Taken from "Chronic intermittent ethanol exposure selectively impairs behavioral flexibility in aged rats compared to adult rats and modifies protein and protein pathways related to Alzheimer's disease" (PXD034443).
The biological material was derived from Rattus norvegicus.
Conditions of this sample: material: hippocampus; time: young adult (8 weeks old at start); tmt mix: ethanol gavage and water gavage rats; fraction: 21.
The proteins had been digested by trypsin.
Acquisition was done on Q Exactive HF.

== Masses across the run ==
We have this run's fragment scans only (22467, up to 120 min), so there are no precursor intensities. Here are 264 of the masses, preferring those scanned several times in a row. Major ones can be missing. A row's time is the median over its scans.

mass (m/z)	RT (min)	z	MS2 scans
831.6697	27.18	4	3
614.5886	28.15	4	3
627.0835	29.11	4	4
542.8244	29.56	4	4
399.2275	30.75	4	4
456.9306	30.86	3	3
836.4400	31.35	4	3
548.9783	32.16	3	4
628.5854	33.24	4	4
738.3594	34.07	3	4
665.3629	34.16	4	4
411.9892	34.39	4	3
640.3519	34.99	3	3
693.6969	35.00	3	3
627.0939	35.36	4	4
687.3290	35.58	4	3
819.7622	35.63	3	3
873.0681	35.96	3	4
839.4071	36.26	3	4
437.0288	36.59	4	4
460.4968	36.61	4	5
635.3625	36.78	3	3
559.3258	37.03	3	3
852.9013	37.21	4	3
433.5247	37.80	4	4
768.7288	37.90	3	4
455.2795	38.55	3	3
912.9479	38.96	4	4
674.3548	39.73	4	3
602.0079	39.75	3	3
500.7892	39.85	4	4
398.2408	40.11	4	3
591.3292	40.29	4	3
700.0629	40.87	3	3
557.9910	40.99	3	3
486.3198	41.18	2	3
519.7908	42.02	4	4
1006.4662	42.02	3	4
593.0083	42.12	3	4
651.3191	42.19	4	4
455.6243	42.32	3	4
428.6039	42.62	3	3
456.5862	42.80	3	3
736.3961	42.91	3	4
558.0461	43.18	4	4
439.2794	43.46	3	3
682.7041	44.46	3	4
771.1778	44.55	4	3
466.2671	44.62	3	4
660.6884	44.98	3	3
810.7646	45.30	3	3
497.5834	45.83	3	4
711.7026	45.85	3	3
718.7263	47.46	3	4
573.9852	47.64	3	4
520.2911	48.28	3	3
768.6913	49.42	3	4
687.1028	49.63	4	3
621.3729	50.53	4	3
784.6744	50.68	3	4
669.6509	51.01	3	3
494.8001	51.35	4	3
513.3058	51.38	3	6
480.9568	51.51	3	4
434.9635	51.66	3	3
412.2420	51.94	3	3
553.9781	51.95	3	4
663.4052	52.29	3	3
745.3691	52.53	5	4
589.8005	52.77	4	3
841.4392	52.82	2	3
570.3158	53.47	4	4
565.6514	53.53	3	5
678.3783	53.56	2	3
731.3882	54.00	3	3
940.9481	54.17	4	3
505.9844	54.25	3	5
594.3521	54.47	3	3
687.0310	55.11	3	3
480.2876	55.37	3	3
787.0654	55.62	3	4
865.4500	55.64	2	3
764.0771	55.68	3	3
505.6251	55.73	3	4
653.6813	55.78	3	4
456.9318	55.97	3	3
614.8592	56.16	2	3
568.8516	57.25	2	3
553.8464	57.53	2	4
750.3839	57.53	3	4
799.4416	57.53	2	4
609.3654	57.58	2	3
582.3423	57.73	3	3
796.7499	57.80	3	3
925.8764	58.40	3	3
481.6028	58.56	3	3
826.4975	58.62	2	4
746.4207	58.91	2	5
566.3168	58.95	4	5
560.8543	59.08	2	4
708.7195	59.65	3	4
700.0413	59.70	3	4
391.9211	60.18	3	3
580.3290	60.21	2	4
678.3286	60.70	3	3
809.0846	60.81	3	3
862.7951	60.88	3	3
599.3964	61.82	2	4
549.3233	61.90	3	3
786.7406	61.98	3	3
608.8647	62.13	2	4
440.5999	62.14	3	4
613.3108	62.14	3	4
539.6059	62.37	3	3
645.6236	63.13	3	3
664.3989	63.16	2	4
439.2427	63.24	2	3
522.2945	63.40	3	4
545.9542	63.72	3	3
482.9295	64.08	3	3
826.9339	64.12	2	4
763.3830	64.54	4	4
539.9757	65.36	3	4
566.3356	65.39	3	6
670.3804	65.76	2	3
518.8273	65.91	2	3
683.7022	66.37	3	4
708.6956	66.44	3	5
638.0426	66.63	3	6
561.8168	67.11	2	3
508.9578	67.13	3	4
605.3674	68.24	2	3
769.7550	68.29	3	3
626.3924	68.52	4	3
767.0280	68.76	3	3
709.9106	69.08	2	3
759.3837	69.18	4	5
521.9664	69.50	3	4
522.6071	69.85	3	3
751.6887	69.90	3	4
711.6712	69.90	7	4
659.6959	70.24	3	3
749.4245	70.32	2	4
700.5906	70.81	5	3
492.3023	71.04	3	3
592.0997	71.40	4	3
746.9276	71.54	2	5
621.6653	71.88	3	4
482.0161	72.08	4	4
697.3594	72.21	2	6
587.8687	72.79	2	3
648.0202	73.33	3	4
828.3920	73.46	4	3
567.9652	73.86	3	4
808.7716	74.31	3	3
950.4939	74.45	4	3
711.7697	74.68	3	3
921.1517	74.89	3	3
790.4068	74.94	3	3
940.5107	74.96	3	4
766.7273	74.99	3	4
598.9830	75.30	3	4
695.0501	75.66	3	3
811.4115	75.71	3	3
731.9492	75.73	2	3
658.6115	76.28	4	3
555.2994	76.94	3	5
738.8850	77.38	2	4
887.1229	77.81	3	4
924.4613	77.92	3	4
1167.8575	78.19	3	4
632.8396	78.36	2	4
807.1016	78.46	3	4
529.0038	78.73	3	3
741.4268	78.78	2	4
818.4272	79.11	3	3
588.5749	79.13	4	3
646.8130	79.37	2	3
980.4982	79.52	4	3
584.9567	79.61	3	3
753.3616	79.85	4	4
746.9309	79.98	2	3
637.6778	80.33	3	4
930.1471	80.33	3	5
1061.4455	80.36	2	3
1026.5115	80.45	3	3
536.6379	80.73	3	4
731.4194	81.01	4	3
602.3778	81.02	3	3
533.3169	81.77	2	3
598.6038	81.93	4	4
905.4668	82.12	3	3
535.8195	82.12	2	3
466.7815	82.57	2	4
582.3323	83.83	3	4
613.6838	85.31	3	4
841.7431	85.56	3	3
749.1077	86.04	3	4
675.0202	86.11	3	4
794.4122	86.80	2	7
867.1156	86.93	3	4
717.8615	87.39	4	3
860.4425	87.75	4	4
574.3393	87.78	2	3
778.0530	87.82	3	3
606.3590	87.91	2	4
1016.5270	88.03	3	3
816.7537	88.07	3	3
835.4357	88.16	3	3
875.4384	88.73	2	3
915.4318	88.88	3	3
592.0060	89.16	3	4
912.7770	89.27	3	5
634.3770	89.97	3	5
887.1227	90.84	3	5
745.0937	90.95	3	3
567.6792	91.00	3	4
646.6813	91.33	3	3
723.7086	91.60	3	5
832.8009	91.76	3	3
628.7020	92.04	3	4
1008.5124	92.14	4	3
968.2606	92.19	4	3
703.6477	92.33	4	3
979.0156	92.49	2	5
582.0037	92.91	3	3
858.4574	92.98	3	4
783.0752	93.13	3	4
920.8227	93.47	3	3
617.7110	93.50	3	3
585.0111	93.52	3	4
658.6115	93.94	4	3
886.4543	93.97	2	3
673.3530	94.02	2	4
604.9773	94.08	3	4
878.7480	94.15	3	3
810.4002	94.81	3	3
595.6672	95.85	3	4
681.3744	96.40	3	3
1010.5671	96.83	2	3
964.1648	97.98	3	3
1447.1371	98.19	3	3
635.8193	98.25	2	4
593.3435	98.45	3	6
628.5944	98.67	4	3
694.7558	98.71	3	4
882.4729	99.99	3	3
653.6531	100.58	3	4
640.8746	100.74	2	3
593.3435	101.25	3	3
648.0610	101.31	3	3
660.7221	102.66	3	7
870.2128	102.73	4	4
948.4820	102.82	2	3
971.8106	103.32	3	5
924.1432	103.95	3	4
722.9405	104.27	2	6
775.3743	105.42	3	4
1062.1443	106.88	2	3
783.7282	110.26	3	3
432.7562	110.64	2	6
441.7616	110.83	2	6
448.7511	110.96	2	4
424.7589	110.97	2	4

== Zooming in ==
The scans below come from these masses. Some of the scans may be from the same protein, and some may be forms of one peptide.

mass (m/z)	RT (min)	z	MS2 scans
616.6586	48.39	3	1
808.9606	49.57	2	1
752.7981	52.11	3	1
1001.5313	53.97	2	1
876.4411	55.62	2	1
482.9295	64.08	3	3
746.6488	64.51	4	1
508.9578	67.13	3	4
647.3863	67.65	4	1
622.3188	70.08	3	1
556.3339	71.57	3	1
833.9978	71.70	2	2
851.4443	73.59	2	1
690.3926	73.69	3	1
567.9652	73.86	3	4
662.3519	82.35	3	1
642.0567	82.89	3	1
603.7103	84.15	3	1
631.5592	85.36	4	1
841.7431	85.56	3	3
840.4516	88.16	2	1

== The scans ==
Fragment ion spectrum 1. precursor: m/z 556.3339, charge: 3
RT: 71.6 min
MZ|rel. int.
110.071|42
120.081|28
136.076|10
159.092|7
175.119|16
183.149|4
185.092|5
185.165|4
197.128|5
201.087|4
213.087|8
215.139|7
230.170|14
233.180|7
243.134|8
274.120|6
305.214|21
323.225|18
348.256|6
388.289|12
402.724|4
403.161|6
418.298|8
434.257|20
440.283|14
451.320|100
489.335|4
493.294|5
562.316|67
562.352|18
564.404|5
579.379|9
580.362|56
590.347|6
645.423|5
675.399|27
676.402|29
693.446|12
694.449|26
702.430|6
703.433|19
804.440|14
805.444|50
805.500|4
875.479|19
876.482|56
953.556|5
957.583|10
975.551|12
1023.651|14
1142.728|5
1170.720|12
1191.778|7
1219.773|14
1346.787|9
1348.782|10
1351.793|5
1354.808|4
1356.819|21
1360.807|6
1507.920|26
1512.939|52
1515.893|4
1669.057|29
Assignment: (+304.21)-EQLEAVLEK(+304.21)
Confidence: near certain, 99%
From: Transmembrane protein 94 (Tmem94, A0A8I6AA40)
Labelled peaks:
ion	m/z
tag ion	305.21
b1	434.26
y1	451.32
b2	562.32
y2-H2O	562.35
y2	580.36
b3	675.40
y3	693.45
b4	804.44
b5	875.48

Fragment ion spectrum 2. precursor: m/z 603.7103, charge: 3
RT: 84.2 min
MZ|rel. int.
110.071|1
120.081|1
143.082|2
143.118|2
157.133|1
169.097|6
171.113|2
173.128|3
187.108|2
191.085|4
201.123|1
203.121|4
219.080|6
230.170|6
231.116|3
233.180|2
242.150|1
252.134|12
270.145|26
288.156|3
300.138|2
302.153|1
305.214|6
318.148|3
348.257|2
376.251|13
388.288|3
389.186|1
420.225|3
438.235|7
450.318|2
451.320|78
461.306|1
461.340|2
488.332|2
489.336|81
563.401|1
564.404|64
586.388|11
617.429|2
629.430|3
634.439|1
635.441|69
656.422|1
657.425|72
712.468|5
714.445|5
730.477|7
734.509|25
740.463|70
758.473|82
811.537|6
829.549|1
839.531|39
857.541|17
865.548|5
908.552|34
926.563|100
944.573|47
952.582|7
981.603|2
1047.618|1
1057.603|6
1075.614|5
Assignment: (+304.21)-ALPATVSMVALK(+304.21)
Confidence: near certain, 99%
From: Synaptic vesicle glycoprotein 2B (Sv2b, Q63564)
Labelled peaks:
ion	m/z
internal-VA-CO	143.12
internal-PA	169.10
internal-VA	171.11
internal-TV-CO	173.13
internal-VS	187.11
internal-SM-CO	191.09
internal-TV	201.12
internal-MV-CO	203.12
internal-SM	219.08
internal-MV	231.12
internal-PAT-H2O	252.13
internal-PAT	270.15
internal-TVS	288.16
internal-VSM-H2O	300.14
internal-MVA	302.15
tag ion	305.21
internal-VSM	318.15
a1	348.26
b1	376.25
internal-SMVA	389.19
y1	451.32
a2	461.34
b2	489.34
y2	564.40
b3	586.39
y3-H2O	617.43
a4	629.43
y3	635.44
b4	657.43
a5	730.48
y4	734.51
b5-H2O	740.46
b5	758.47
a6	829.55
b6-H2O	839.53
b6	857.54
y5	865.55
b7-H2O	926.56
b7	944.57
y6	952.58
a8	1047.62
b8-H2O	1057.60
b8	1075.61

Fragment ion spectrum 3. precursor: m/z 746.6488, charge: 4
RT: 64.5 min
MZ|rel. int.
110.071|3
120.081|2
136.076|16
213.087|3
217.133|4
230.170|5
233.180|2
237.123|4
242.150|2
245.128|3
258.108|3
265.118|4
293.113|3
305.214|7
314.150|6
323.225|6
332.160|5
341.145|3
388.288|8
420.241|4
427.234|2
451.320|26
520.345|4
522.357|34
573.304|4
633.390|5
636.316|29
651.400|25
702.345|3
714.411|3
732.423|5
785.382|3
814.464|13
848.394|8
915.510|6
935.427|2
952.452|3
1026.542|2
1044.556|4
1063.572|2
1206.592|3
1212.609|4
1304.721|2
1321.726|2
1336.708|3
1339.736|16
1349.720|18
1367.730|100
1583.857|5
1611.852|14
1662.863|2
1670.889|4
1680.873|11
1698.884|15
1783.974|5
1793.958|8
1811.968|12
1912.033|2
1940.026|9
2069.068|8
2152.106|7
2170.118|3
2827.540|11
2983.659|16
Assignment: (+304.21)-DTDPDSK(+304.21)PFSLQETYEAK(+304.21)
Confidence: near certain, 99%
From: Septin (Septin6, A0A8I6AA08)
Labelled peaks:
ion	m/z
F immonium	120.08
Y immonium	136.08
internal-DP	213.09
internal-PF-CO	217.13
internal-TY-CO	237.12
internal-LQ	242.15
internal-PF	245.13
internal-QE	258.11
internal-TY	265.12
internal-YE	293.11
tag ion	305.21
internal-PFS-H2O	314.15
internal-PFS	332.16
b1	420.24
y1	451.32
internal-SK(+304.21)	520.35
y2	522.36
internal-PFSLQ	573.30
y3-H2O	633.39
b3	636.32
y3	651.40
internal-PFSLQE	702.35
internal-PDSK(+304.21)	732.42
y4	814.46
b5	848.39
y5	915.51
b6	935.43
y6-H2O	1026.54
y6	1044.56
a7	1339.74
b7-H2O	1349.72
b7	1367.73
a9	1583.86
b9	1611.85
a10	1670.89
b10-H2O	1680.87
b10	1698.88
a11	1783.97
b11-H2O	1793.96
b11	1811.97
a12	1912.03
b12	1940.03
b13	2069.07
b14-H2O	2152.11
b14	2170.12

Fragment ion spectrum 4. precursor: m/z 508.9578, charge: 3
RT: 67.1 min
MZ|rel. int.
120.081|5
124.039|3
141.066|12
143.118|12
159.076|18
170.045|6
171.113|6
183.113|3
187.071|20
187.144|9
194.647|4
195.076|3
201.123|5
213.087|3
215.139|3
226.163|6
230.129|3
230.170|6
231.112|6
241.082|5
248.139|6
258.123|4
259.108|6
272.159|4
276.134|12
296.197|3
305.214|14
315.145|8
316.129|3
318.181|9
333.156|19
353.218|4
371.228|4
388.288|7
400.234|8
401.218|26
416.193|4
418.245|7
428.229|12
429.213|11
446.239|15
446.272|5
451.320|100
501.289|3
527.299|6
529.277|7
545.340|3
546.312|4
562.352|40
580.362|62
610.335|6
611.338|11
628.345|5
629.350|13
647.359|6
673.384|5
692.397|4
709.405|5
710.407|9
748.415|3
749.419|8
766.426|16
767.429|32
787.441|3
Assignment: QFGIVTIGEEK(+304.21)
Confidence: near certain, 99%
From: Neuronal membrane glycoprotein M6-a (Gpm6a, Q812E9)
Labelled peaks:
ion	m/z
F immonium	120.08
internal-GI-CO	143.12
internal-GE-CO	159.08
internal-GI	171.11
internal-VT-H2O	183.11
internal-GE	187.07
internal-TI-CO	187.14
internal-VT	201.12
internal-TI	215.14
y1²⁺	226.16
a2	248.14
b2-H2O	258.12
b2-NH3	259.11
internal-TIG	272.16
b2	276.13
tag ion	305.21
b3-H2O	315.15
b3-NH3	316.13
internal-FGI	318.18
b3	333.16
internal-GIVT	371.23
a4	418.25
b4-H2O	428.23
b4-NH3	429.21
b4	446.24
y1	451.32
b5-H2O	527.30
y2-H2O	562.35
y2	580.36
b6-H2O	628.35
y3	709.41
y4-H2O	748.42
y4	766.43

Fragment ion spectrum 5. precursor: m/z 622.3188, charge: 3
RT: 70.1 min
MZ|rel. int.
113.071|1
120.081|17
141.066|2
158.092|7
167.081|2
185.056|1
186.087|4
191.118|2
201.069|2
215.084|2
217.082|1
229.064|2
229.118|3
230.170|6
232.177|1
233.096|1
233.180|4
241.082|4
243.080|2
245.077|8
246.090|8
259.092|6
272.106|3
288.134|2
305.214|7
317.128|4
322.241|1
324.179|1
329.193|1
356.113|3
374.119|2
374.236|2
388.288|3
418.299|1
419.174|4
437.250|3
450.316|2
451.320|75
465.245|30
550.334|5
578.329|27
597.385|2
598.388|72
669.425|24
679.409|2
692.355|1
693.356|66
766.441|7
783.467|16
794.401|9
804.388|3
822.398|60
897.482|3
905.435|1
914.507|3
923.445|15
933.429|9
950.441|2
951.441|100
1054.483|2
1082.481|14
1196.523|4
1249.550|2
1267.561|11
Assignment: (+304.21)-C(+57.02)LDEEMNAFK(+304.21)
Confidence: near certain, 99%
From: Septin (Septin6, A0A8I6AA08)
Labelled peaks:
ion	m/z
F immonium	120.08
internal-NA-CO	158.09
internal-NA	186.09
internal-DE-CO	217.08
internal-LD	229.12
internal-EE-H2O	241.08
internal-DE	245.08
internal-MN	246.09
internal-EE	259.09
tag ion	305.21
internal-MNA	317.13
internal-DEE	374.12
a1	437.25
y1	451.32
b1	465.25
a2	550.33
b2	578.33
y2	598.39
y3	669.43
b3	693.36
y4-NH3	766.44
y4	783.47
a4	794.40
b4-H2O	804.39
b4	822.40
y5-NH3	897.48
y5	914.51
a5	923.45
b5-H2O	933.43
b5	951.44
a6	1054.48
b6	1082.48
b7	1196.52
b8-H2O	1249.55
b8	1267.56

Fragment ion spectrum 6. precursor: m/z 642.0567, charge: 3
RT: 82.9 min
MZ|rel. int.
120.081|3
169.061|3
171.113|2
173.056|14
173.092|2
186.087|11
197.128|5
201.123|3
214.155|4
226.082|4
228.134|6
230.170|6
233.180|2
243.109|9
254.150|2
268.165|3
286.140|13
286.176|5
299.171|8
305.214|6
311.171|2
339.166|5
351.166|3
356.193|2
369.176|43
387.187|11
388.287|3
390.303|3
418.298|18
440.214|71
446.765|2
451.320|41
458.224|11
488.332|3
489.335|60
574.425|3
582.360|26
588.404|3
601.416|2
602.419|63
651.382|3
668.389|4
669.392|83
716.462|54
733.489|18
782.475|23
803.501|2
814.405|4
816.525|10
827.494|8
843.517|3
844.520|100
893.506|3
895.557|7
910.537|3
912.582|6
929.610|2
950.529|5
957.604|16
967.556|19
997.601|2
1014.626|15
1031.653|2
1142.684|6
Assignment: (+304.21)-LALNQIGQISMK(+304.21)
Confidence: near certain, 99%
From: Ribosome-recycling factor, mitochondrial (Mrrf, Q5RKI9)
Labelled peaks:
ion	m/z
internal-IG	171.11
internal-GQ	186.09
internal-IS	201.12
internal-LN	228.13
internal-NQ	243.11
internal-ALN	299.17
tag ion	305.21
internal-LNQ	356.19
a1	390.30
b1	418.30
y5-H2O²⁺	446.77
y1	451.32
b2	489.34
a3	574.43
y2	582.36
b3	602.42
y3-H2O	651.38
y3	669.39
b4	716.46
y4	782.48
a5	816.53
b5-NH3	827.49
b5	844.52
y5-NH3	893.51
y5	910.54
a6	929.61
y6-NH3	950.53
b6	957.60
y6	967.56
b7-NH3	997.60
b7	1014.63
b8	1142.68

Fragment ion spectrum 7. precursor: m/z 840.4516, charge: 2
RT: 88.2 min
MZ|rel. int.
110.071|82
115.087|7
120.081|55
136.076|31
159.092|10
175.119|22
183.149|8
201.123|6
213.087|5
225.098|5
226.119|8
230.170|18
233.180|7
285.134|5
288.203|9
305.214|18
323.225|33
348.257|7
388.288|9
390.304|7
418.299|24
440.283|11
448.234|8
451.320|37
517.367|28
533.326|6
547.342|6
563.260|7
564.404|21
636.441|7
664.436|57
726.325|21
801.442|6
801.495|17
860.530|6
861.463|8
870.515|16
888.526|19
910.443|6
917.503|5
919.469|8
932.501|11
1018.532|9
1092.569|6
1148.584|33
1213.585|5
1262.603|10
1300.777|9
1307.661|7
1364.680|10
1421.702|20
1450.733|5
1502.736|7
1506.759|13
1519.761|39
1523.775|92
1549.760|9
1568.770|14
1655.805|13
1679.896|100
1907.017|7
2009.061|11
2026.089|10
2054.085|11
Assignment: (+304.21)-LDEAQAIMSELR
Confidence: very likely, 90%
From: WWC family member 3 (Wwc3, M0R8P6)
Labelled peaks:
ion	m/z
y1	175.12
y2	288.20
tag ion	305.21
a1	390.30
b1	418.30
b2	533.33
b5	861.46
b6	932.50
y9	1018.53
y11	1262.60
parent	1679.90

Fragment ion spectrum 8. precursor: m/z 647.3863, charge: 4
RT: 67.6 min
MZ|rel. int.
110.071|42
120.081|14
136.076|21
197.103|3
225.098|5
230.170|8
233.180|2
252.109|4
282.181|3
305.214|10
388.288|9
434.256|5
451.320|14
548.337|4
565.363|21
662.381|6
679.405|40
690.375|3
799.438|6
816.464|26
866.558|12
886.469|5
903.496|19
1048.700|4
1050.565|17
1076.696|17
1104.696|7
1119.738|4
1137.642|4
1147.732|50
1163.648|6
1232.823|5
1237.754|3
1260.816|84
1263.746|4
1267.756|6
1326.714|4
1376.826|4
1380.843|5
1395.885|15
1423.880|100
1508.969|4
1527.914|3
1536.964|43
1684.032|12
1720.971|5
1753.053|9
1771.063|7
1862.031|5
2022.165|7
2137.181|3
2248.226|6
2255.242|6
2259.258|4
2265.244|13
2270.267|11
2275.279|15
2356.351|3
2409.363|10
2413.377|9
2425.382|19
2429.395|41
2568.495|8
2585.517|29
Assignment: (+304.21)-EK(+304.21)PLALYIFSHNNK(+304.21)
Confidence: near certain, 99%
From: Aldehyde dehydrogenase family 3 member A2 (Aldh3a2, P30839)
Labelled peaks:
ion	m/z
H immonium	110.07
F immonium	120.08
Y immonium	136.08
internal-SH-CO	197.10
internal-SH	225.10
internal-HN	252.11
internal-PLA	282.18
tag ion	305.21
b1	434.26
y1	451.32
y2-NH3	548.34
y2	565.36
y3-NH3	662.38
y3	679.41
y4-NH3	799.44
y4	816.46
b2	866.56
y5-NH3	886.47
y5	903.50
a4	1048.70
y6	1050.57
b4	1076.70
a5	1119.74
b5	1147.73
y7	1163.65
a6	1232.82
b6	1260.82
y8	1326.71
a7	1395.89
b7	1423.88
a8	1508.97
b8	1536.96
b9	1684.03
y12	1720.97
b10-H2O	1753.05
b10	1771.06
b12	2022.17

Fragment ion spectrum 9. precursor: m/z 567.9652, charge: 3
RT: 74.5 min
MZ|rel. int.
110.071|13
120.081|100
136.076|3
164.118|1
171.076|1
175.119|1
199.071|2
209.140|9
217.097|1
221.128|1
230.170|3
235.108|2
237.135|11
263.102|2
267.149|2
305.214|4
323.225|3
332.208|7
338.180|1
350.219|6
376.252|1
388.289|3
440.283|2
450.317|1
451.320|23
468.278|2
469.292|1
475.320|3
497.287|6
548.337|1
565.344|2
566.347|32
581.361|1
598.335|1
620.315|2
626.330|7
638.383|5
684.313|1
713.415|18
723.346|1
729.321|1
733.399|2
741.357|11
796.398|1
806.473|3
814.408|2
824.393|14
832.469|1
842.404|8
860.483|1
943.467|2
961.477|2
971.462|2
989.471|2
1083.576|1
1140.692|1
Assignment: HVLFEDTFFDK(+304.21)
Confidence: near certain, 99%
From: Synaptic vesicle glycoprotein 2B (Sv2b, Q63564)
Labelled peaks:
ion	m/z
H immonium	110.07
F immonium	120.08
a2	209.14
internal-FD-CO	235.11
b2	237.14
internal-FD	263.10
tag ion	305.21
b3-H2O	332.21
b3	350.22
y1	451.32
a4	469.29
b4	497.29
y2-H2O	548.34
y2	566.35
a5	598.34
b5	626.33
y3	713.42
b6-H2O	723.35
b6	741.36
a7	814.41
b7-H2O	824.39
b7	842.40
y4	860.48
a8	961.48
b8-H2O	971.46
b8	989.47

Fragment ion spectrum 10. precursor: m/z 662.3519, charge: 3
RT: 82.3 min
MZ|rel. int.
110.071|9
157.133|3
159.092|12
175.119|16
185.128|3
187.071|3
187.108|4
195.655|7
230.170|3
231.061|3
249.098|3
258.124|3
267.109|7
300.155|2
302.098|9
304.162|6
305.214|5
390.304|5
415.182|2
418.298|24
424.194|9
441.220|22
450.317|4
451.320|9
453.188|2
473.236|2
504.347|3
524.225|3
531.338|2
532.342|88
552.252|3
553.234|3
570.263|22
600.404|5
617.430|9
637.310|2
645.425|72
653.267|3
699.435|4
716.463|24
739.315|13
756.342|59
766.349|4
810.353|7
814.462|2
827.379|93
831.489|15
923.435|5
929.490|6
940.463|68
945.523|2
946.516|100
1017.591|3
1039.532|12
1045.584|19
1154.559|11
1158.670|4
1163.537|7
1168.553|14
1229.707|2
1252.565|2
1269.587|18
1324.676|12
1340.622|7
Assignment: (+304.21)-INLADDVLAWEHER
Confidence: near certain, 99%
From: BOS complex subunit NCLN (Ncln, Q5XIA1)
Labelled peaks:
ion	m/z
H immonium	110.07
internal-LA-CO	157.13
W immonium	159.09
y1	175.12
internal-LA	185.13
internal-AD	187.07
internal-DD	231.06
internal-EH-H2O	249.10
internal-AW	258.12
internal-EH	267.11
internal-LAD	300.16
internal-ADD	302.10
y2	304.16
tag ion	305.21
a1	390.30
internal-LADD	415.18
b1	418.30
y3-NH3	424.19
y3	441.22
internal-WEH	453.19
a2	504.35
internal-AWEH	524.23
b2	532.34
y4-H2O	552.25
y4-NH3	553.23
y4	570.26
a3	617.43
b3	645.43
b4-NH3	699.44
b4	716.46
y5-NH3	739.32
y5	756.34
y6-NH3	810.35
b5-NH3	814.46
y6	827.38
b5	831.49
y7-NH3	923.44
b6-NH3	929.49
y7	940.46
b6	946.52
a7	1017.59
y8	1039.53
b7	1045.58
y9	1154.56
b8	1158.67
b9	1229.71
y10-NH3	1252.57
y10	1269.59
y11	1340.62

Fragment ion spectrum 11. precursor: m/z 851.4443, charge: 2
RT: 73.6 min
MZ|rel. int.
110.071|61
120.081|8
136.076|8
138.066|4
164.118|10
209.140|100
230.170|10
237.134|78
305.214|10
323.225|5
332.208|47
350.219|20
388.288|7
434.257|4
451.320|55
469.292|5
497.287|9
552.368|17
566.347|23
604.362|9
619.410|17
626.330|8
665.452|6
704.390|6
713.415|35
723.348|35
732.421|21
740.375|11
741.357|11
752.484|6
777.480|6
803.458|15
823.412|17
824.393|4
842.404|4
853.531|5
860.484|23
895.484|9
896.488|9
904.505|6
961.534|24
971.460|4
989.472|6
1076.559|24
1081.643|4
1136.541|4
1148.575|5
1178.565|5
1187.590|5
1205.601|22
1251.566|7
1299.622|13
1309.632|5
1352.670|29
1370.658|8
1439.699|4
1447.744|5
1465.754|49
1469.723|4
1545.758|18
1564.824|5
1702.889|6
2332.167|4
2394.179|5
Same neutral mass as scan 9, in a different charge state. Recurring here: that scan's b5, b6, b7, b8, y1, y2, y3 and y4.
Assignment: HVLFEDTFFDK(+304.21)
Confidence: near certain, 99%
From: Synaptic vesicle glycoprotein 2B (Sv2b, Q63564)
Labelled peaks:
ion	m/z
H immonium	110.07
F immonium	120.08
a2	209.14
b2	237.13
tag ion	305.21
b3-H2O	332.21
b3	350.22
y1	451.32
a4	469.29
b4	497.29
y2	566.35
b5	626.33
y3	713.42
b6-H2O	723.35
b6	741.36
b7-H2O	824.39
b7	842.40
y4	860.48
y5	961.53
b8-H2O	971.46
b8	989.47
y6	1076.56
b9	1136.54
y7-H2O	1187.59
y7	1205.60
b10	1251.57
y8	1352.67
y9-H2O	1447.74
y9	1465.75
y10	1564.82

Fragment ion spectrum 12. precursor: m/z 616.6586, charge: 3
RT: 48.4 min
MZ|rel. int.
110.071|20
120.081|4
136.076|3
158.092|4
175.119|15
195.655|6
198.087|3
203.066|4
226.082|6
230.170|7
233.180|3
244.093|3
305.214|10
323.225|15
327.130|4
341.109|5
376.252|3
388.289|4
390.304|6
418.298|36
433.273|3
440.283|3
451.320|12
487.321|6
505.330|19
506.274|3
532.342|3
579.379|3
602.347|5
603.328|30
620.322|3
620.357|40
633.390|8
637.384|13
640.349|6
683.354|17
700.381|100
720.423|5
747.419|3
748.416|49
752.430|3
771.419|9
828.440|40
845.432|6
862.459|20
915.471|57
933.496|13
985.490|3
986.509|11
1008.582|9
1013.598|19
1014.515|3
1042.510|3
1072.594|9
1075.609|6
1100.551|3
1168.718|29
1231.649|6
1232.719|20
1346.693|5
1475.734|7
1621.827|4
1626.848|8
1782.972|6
Assignment: (+304.21)-ISDQNASGAPPMTVR
Confidence: near certain, 99%
From: TBC domain-containing protein (Tbc1d22b, A6JJV3)
Labelled peaks:
ion	m/z
y1-NH3	158.09
y1	175.12
internal-SD	203.07
internal-DQ	244.09
tag ion	305.21
a1	390.30
b1	418.30
b2-H2O	487.32
b2	505.33
y4	506.27
b3-H2O	602.35
y5	603.33
b3	620.36
y6-NH3	683.35
y6	700.38
a4	720.42
b4	748.42
y7	771.42
y8	828.44
b5-NH3	845.43
b5	862.46
y9	915.47
b6	933.50
y10	986.51
y11	1100.55

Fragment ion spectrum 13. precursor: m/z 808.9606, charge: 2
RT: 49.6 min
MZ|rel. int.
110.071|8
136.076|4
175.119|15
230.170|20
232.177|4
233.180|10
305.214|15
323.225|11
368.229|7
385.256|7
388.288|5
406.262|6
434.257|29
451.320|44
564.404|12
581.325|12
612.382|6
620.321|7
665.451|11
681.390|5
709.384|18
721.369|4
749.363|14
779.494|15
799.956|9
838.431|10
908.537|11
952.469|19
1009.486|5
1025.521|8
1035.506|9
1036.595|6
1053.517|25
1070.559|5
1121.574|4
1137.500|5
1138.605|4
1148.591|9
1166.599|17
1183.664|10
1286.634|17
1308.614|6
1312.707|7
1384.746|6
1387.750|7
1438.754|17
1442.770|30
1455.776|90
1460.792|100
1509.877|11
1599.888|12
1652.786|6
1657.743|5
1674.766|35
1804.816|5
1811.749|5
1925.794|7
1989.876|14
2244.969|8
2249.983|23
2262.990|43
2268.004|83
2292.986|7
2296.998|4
Assignment: (+304.21)-EFQENTIK(+304.21)
Confidence: near certain, 99%
From: LINE-1 retrotransposable element ORF1 protein (Q6TXE2)
Labelled peaks:
ion	m/z
tag ion	305.21
a1	406.26
b1	434.26
y1	451.32
y2	564.40
b2	581.33
y3	665.45
a3	681.39
b3	709.38
y4	779.49
parent-H2O²⁺	799.96
b4	838.43
y5	908.54
b5	952.47
a6	1025.52
b6-H2O	1035.51
y6	1036.60
b6	1053.52
a7	1138.61
b7-H2O	1148.59
b7	1166.60
y7	1183.66

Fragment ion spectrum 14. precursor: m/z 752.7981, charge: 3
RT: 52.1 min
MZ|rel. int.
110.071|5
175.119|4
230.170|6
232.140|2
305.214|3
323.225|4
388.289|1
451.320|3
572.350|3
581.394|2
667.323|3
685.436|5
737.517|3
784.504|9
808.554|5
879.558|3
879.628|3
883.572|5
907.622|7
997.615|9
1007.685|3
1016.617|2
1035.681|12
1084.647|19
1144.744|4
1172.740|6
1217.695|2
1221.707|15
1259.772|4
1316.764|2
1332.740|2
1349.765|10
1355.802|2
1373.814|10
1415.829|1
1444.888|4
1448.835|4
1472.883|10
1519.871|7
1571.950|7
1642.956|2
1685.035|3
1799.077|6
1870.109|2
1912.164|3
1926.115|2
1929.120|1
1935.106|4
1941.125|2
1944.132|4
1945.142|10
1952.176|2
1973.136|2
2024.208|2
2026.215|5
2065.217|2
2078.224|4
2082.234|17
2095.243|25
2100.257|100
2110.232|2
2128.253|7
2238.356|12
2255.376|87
Assignment: (+304.21)-K(+304.21)AVQHSNVVINLIGR
Confidence: near certain, 99%
From: NADH dehydrogenase [ubiquinone] 1 alpha subcomplex subunit 9, mitochondrial (Ndufa9, Q5BK63)
Labelled peaks:
ion	m/z
H immonium	110.07
y1	175.12
y2	232.14
tag ion	305.21
y5	572.35
y6	685.44
b1	737.52
y7	784.50
b2	808.55
a3	879.63
y8	883.57
b3	907.62
y9	997.62
a4	1007.69
b4	1035.68
y10	1084.65
a5	1144.74
b5	1172.74
y11	1221.71
b6	1259.77
y12-NH3	1332.74
y12	1349.77
b7-H2O	1355.80
b7	1373.81
a8	1444.89
y13	1448.84
b8	1472.88
y14	1519.87
b9	1571.95
b10	1685.04
b11	1799.08
b12	1912.16

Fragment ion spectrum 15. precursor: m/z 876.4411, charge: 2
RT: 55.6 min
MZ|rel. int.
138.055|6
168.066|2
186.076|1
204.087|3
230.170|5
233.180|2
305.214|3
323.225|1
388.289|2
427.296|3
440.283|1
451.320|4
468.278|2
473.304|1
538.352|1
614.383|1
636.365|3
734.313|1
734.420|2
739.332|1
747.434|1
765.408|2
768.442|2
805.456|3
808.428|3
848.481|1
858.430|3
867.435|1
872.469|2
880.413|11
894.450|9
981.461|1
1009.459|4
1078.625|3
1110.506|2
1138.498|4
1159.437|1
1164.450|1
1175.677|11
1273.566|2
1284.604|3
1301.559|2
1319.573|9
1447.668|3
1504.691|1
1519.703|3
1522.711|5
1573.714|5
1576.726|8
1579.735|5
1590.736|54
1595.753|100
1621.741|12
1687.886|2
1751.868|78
Assignment: (+304.21)-YFQDEEYK(+304.21) + a sodium ion in place of a proton (+21.982 Da) (site open)
Confidence: toss-up, 40%
From: Synaptic vesicle glycoprotein 2B (Sv2b, Q63564), if the peptide is right
Labelled peaks:
ion	m/z
tag ion	305.21
a1	440.28
y1	451.32
b1	468.28
y2	614.38
y3	765.41
b4	858.43
parent-H2O²⁺	867.44
y4	894.45
a6	1110.51
b6	1138.50
a7	1273.57
y7	1284.60
b7	1301.56
parent	1751.87

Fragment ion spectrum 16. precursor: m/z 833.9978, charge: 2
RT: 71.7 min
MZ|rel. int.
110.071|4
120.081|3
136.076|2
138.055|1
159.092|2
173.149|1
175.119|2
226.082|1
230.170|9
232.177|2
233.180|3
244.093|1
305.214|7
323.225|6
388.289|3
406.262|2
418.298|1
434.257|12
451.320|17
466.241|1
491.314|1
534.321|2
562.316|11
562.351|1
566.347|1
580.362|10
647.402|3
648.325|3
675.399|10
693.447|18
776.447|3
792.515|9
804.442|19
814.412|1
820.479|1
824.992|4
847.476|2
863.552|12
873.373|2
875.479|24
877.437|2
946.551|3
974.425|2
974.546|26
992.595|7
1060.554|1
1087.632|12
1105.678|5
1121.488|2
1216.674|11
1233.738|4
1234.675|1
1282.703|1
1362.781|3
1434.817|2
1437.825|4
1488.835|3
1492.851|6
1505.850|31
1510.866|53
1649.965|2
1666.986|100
Same neutral mass as scan 1, in a different charge state and at about the same time. Recurring here: that scan's b1, b2, b3, b4, b5, y1, y2 and y3.
Assignment: (+304.21)-EQLEAVLEK(+304.21)
Confidence: near certain, 99%
From: Transmembrane protein 94 (Tmem94, A0A8I6AA40)
Labelled peaks:
ion	m/z
tag ion	305.21
a1	406.26
b1	434.26
y1	451.32
a2	534.32
b2	562.32
y2-H2O	562.35
y2	580.36
a3	647.40
b3	675.40
y3	693.45
a4	776.45
y4	792.52
b4	804.44
parent-H2O²⁺	824.99
y5	863.55
b5	875.48
a6	946.55
b6	974.55
y6	992.60
b7	1087.63
y7	1105.68
b8	1216.67
y8	1233.74
parent	1666.99

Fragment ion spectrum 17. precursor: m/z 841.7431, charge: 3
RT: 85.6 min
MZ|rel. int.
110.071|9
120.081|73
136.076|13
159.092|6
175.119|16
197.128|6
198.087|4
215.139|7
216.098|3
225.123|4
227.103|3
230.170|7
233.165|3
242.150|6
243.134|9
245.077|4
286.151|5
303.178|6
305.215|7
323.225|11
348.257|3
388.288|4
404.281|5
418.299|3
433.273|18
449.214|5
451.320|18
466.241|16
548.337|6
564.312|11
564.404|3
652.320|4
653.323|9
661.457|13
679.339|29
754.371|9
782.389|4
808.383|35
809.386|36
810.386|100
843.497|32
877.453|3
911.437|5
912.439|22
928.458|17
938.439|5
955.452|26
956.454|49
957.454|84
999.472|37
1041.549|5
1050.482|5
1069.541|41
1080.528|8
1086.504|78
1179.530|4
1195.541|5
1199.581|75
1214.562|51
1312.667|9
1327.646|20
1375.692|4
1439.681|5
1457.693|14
Assignment: (+304.21)-QMDEFIEIQSSTGTWYQR
Confidence: near certain, 99%
From: Synaptic vesicle glycoprotein 2B (Sv2b, Q63564)
Labelled peaks:
ion	m/z
F immonium	120.08
Y immonium	136.08
W immonium	159.09
y1	175.12
y2-NH3	286.15
y2	303.18
tag ion	305.22
b1	433.27
y3-NH3	449.21
y3	466.24
b2	564.31
y4	652.32
b3	679.34
b4	808.38
b4+i	809.39
y6	810.39
y7	911.44
b5	955.45
y10-H2O	1195.54

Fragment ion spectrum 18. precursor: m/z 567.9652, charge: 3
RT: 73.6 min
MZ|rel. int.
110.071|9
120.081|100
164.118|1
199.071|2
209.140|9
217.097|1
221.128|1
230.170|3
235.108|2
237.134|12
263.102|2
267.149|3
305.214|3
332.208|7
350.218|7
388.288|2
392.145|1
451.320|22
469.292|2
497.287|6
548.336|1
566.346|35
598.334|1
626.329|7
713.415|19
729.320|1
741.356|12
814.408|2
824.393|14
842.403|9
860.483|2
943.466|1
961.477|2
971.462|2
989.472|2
Same precursor as scan 9. Shared peaks include scan 9's b5, b6, b7, b8, y1, y2, y3 and y4.
Assignment: HVLFEDTFFDK(+304.21)
Confidence: near certain, 99%
From: Synaptic vesicle glycoprotein 2B (Sv2b, Q63564)
Labelled peaks:
ion	m/z
H immonium	110.07
F immonium	120.08
a2	209.14
internal-FD-CO	235.11
b2	237.13
internal-FD	263.10
tag ion	305.21
b3-H2O	332.21
b3	350.22
internal-FED	392.15
y1	451.32
a4	469.29
b4	497.29
y2-H2O	548.34
y2	566.35
a5	598.33
b5	626.33
y3	713.42
b6	741.36
a7	814.41
b7-H2O	824.39
b7	842.40
y4	860.48
a8	961.48
b8-H2O	971.46
b8	989.47

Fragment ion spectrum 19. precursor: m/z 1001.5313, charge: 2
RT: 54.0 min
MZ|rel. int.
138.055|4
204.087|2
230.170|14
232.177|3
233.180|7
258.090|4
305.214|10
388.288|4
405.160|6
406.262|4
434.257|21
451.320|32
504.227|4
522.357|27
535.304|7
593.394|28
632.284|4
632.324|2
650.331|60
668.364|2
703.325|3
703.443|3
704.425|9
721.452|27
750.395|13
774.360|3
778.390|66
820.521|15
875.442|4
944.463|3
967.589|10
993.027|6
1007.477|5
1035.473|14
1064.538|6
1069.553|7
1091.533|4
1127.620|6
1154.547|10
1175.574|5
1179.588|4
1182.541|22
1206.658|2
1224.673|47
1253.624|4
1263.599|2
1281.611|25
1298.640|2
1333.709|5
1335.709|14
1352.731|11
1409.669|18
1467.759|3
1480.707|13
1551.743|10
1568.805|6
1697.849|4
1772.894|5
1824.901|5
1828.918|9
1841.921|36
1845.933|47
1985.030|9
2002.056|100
Assignment: (+304.21)-ETDQPC(+57.02)FVQAAK(+304.21)
Confidence: near certain, 99%
From: Tripartite motif-containing protein 46 (Trim46, A0A0G2JXN2)
Labelled peaks:
ion	m/z
internal-PC(+57.02)	258.09
tag ion	305.21
internal-PC(+57.02)F	405.16
a1	406.26
b1	434.26
y1	451.32
internal-PC(+57.02)FV	504.23
y2	522.36
b2	535.30
y3	593.39
internal-PC(+57.02)FVQ	632.28
b3-H2O	632.32
b3	650.33
internal-PC(+57.02)FVQA	703.33
y4-H2O	703.44
y4-NH3	704.43
y4	721.45
a4	750.40
b4	778.39
y5	820.52
b5	875.44
y6	967.59
parent-NH3²⁺	993.03
a6	1007.48
b6	1035.47
y7	1127.62
a7	1154.55
b7	1182.54
y8	1224.67
b8-H2O	1263.60
b8	1281.61
y9-NH3	1335.71
y9	1352.73
b9	1409.67
y10	1467.76
b10	1480.71
b11	1551.74
y11	1568.81
parent	2002.06

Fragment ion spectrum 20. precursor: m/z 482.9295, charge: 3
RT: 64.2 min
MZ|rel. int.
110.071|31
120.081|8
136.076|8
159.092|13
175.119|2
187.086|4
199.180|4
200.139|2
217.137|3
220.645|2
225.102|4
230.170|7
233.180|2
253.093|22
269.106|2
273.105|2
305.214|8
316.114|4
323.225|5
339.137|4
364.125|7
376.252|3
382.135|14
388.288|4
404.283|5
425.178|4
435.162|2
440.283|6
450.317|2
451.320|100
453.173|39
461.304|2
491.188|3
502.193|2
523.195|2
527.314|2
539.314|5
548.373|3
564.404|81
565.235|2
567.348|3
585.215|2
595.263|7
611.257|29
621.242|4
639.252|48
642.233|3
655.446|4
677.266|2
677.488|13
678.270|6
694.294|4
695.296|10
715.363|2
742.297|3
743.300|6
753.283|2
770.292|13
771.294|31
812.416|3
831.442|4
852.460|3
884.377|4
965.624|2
Assignment: HDEAWMILK(+304.21)
Confidence: near certain, 99%
From: Synaptic vesicle glycoprotein 2B (Sv2b, Q63564) (or a close relative)
Labelled peaks:
ion	m/z
H immonium	110.07
W immonium	159.09
b2	253.09
tag ion	305.21
internal-DEA	316.11
b3-H2O	364.13
b3	382.14
a4	425.18
b4-H2O	435.16
y1	451.32
b4	453.17
internal-DEAW	502.19
y2	564.40
a5	611.26
b5-H2O	621.24
b5	639.25
y3	677.49
a6	742.30
b6	770.29

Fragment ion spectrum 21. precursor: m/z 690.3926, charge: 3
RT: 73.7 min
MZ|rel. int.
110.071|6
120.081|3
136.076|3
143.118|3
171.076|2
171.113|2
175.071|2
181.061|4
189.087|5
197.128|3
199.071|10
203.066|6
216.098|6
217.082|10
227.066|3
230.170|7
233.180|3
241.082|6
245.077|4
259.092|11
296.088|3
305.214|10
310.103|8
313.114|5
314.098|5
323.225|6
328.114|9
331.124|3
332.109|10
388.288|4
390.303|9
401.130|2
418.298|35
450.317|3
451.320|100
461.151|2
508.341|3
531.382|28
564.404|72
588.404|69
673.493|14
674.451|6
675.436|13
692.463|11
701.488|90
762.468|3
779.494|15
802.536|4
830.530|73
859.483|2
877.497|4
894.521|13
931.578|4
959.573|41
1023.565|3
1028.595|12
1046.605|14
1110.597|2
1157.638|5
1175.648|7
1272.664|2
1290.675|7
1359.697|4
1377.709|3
Assignment: (+304.21)-IIGIEESEDSQLK(+304.21)
Confidence: toss-up, 60%
Other candidates: (+304.21)-ILGIEESEDSQLK(+304.21) (long shot, 35%)
The I/L forms fit the peaks equally well.
From: LINE-1 retrotransposable element ORF1 protein (Q6TXE2)
Labelled peaks (first sequence):
ion	m/z
internal-IG-CO	143.12
internal-IG	171.11
internal-DS-CO	175.07
internal-ES-CO	189.09
internal-ES-H2O	199.07
internal-DS	203.07
internal-SQ	216.10
internal-ES	217.08
internal-ED-H2O	227.07
internal-EE-H2O	241.08
internal-ED	245.08
internal-EE	259.09
tag ion	305.21
internal-DSQ-H2O	313.11
internal-SED-H2O	314.10
internal-DSQ	331.12
internal-SED	332.11
a1	390.30
b1	418.30
y1	451.32
internal-ESED	461.15
b2	531.38
y2	564.40
b3	588.40
a4	673.49
y3-H2O	674.45
y3-NH3	675.44
y3	692.46
b4	701.49
y4-NH3	762.47
y4	779.49
a5	802.54
b5	830.53
y5-NH3	877.50
y5	894.52
a6	931.58
b6	959.57
y6	1023.57
b7-H2O	1028.60
b7	1046.61
y7	1110.60
b8-H2O	1157.64
b8	1175.65
b9-H2O	1272.66
b9	1290.68
b10-H2O	1359.70
b10	1377.71

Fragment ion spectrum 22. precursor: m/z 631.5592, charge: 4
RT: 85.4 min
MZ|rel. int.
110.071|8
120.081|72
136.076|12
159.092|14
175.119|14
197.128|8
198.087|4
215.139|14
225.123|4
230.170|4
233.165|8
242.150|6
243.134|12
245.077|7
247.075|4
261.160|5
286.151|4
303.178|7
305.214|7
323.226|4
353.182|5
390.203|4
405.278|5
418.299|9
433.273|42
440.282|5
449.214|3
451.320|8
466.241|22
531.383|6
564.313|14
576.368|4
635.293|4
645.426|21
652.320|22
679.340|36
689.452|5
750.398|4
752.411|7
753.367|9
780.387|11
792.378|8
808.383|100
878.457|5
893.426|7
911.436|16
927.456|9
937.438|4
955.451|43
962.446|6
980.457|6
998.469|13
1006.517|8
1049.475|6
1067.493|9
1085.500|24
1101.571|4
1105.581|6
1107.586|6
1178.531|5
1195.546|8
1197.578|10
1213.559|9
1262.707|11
The same neutral mass as scan 17, at another charge and at about the same time. Recurring here: that scan's b3, b4, b5, y1, y2, y3, y4 and y7.
Assignment: (+304.21)-QMDEFIEIQSSTGTWYQR
Confidence: near certain, 99%
From: Synaptic vesicle glycoprotein 2B (Sv2b, Q63564)
Labelled peaks:
ion	m/z
F immonium	120.08
Y immonium	136.08
W immonium	159.09
y1	175.12
internal-IE-CO	215.14
internal-IE-H2O	225.12
internal-FI-CO	233.17
internal-IQ	242.15
internal-IE	243.13
internal-DE	245.08
internal-MD	247.08
internal-FI	261.16
y2-NH3	286.15
y2	303.18
tag ion	305.21
internal-EFI	390.20
a1	405.28
b1	433.27
y3-NH3	449.21
y3	466.24
b2	564.31
y4-NH3	635.29
y4	652.32
b3	679.34
y5	753.37
a4	780.39
y6-H2O	792.38
b4	808.38
y7-H2O	893.43
y7	911.44
a5	927.46
b5-H2O	937.44
b5	955.45
y16²⁺	980.46
y8	998.47
y9-H2O	1067.49
y9	1085.50
y10-H2O	1195.55
b7	1197.58
y10	1213.56

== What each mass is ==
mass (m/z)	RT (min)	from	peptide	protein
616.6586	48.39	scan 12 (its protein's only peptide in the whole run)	(+304.21)-ISDQNASGAPPMTVR	Tbc1d22b (rests on one peptide)
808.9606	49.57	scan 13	(+304.21)-EFQENTIK(+304.21)	LINE-1 retrotransposable element ORF1 protein (Q6TXE2)
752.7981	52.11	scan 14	(+304.21)-K(+304.21)AVQHSNVVINLIGR	Ndufa9
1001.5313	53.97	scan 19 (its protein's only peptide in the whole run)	(+304.21)-ETDQPC(+57.02)FVQAAK(+304.21)	Trim46 (rests on one peptide)
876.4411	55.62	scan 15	(+304.21)-YFQDEEYK(+304.21) with a sodium ion in place of a proton (+21.982 Da); the site is not settled (only a guess)	Sv2b, if the peptide is right
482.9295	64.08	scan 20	HDEAWMILK(+304.21)	Sv2b (or a close relative)
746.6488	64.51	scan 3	(+304.21)-DTDPDSK(+304.21)PFSLQETYEAK(+304.21)	Septin6
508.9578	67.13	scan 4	QFGIVTIGEEK(+304.21)	Gpm6a
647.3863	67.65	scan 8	(+304.21)-EK(+304.21)PLALYIFSHNNK(+304.21)	Aldh3a2
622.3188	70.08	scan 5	(+304.21)-C(+57.02)LDEEMNAFK(+304.21)	Septin6
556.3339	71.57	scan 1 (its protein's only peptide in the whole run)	(+304.21)-EQLEAVLEK(+304.21)	Tmem94 (rests on one peptide)
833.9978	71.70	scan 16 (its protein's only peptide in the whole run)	(+304.21)-EQLEAVLEK(+304.21)	Tmem94 (rests on one peptide)
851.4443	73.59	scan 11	HVLFEDTFFDK(+304.21)	Sv2b
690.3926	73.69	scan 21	(+304.21)-IIGIEESEDSQLK(+304.21) (I or L uncertain)	LINE-1 retrotransposable element ORF1 protein (Q6TXE2)
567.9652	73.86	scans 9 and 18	HVLFEDTFFDK(+304.21)	Sv2b
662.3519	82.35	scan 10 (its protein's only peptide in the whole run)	(+304.21)-INLADDVLAWEHER	Ncln (rests on one peptide)
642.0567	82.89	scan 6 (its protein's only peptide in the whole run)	(+304.21)-LALNQIGQISMK(+304.21)	Mrrf (rests on one peptide)
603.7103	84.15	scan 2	(+304.21)-ALPATVSMVALK(+304.21)	Sv2b
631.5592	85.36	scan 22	(+304.21)-QMDEFIEIQSSTGTWYQR	Sv2b
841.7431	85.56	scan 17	(+304.21)-QMDEFIEIQSSTGTWYQR	Sv2b
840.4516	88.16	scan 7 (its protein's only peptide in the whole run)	(+304.21)-LDEAQAIMSELR	Wwc3 (rests on one peptide)

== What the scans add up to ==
- Scans 2, 9, 11, 17, 18, 20 and 22: 4 peptides of Synaptic vesicle glycoprotein 2B (Sv2b, Q63564). These scans cover residues 284-295, 310-318, 345-362 and 466-476 of its 683 residues. 1 of the peptides could also come from a close relative. Scan 15 may belong here too.
- Scans 3 and 5: 2 peptides of Septin (Septin6, A0A8I6AA08). These scans cover residues 310-327 and 388-397 of its 448 residues.
- Scans 13 and 21: 2 peptides of LINE-1 retrotransposable element ORF1 protein (Q6TXE2). These scans cover residues 615-622 and 987-999 of its 2321 residues.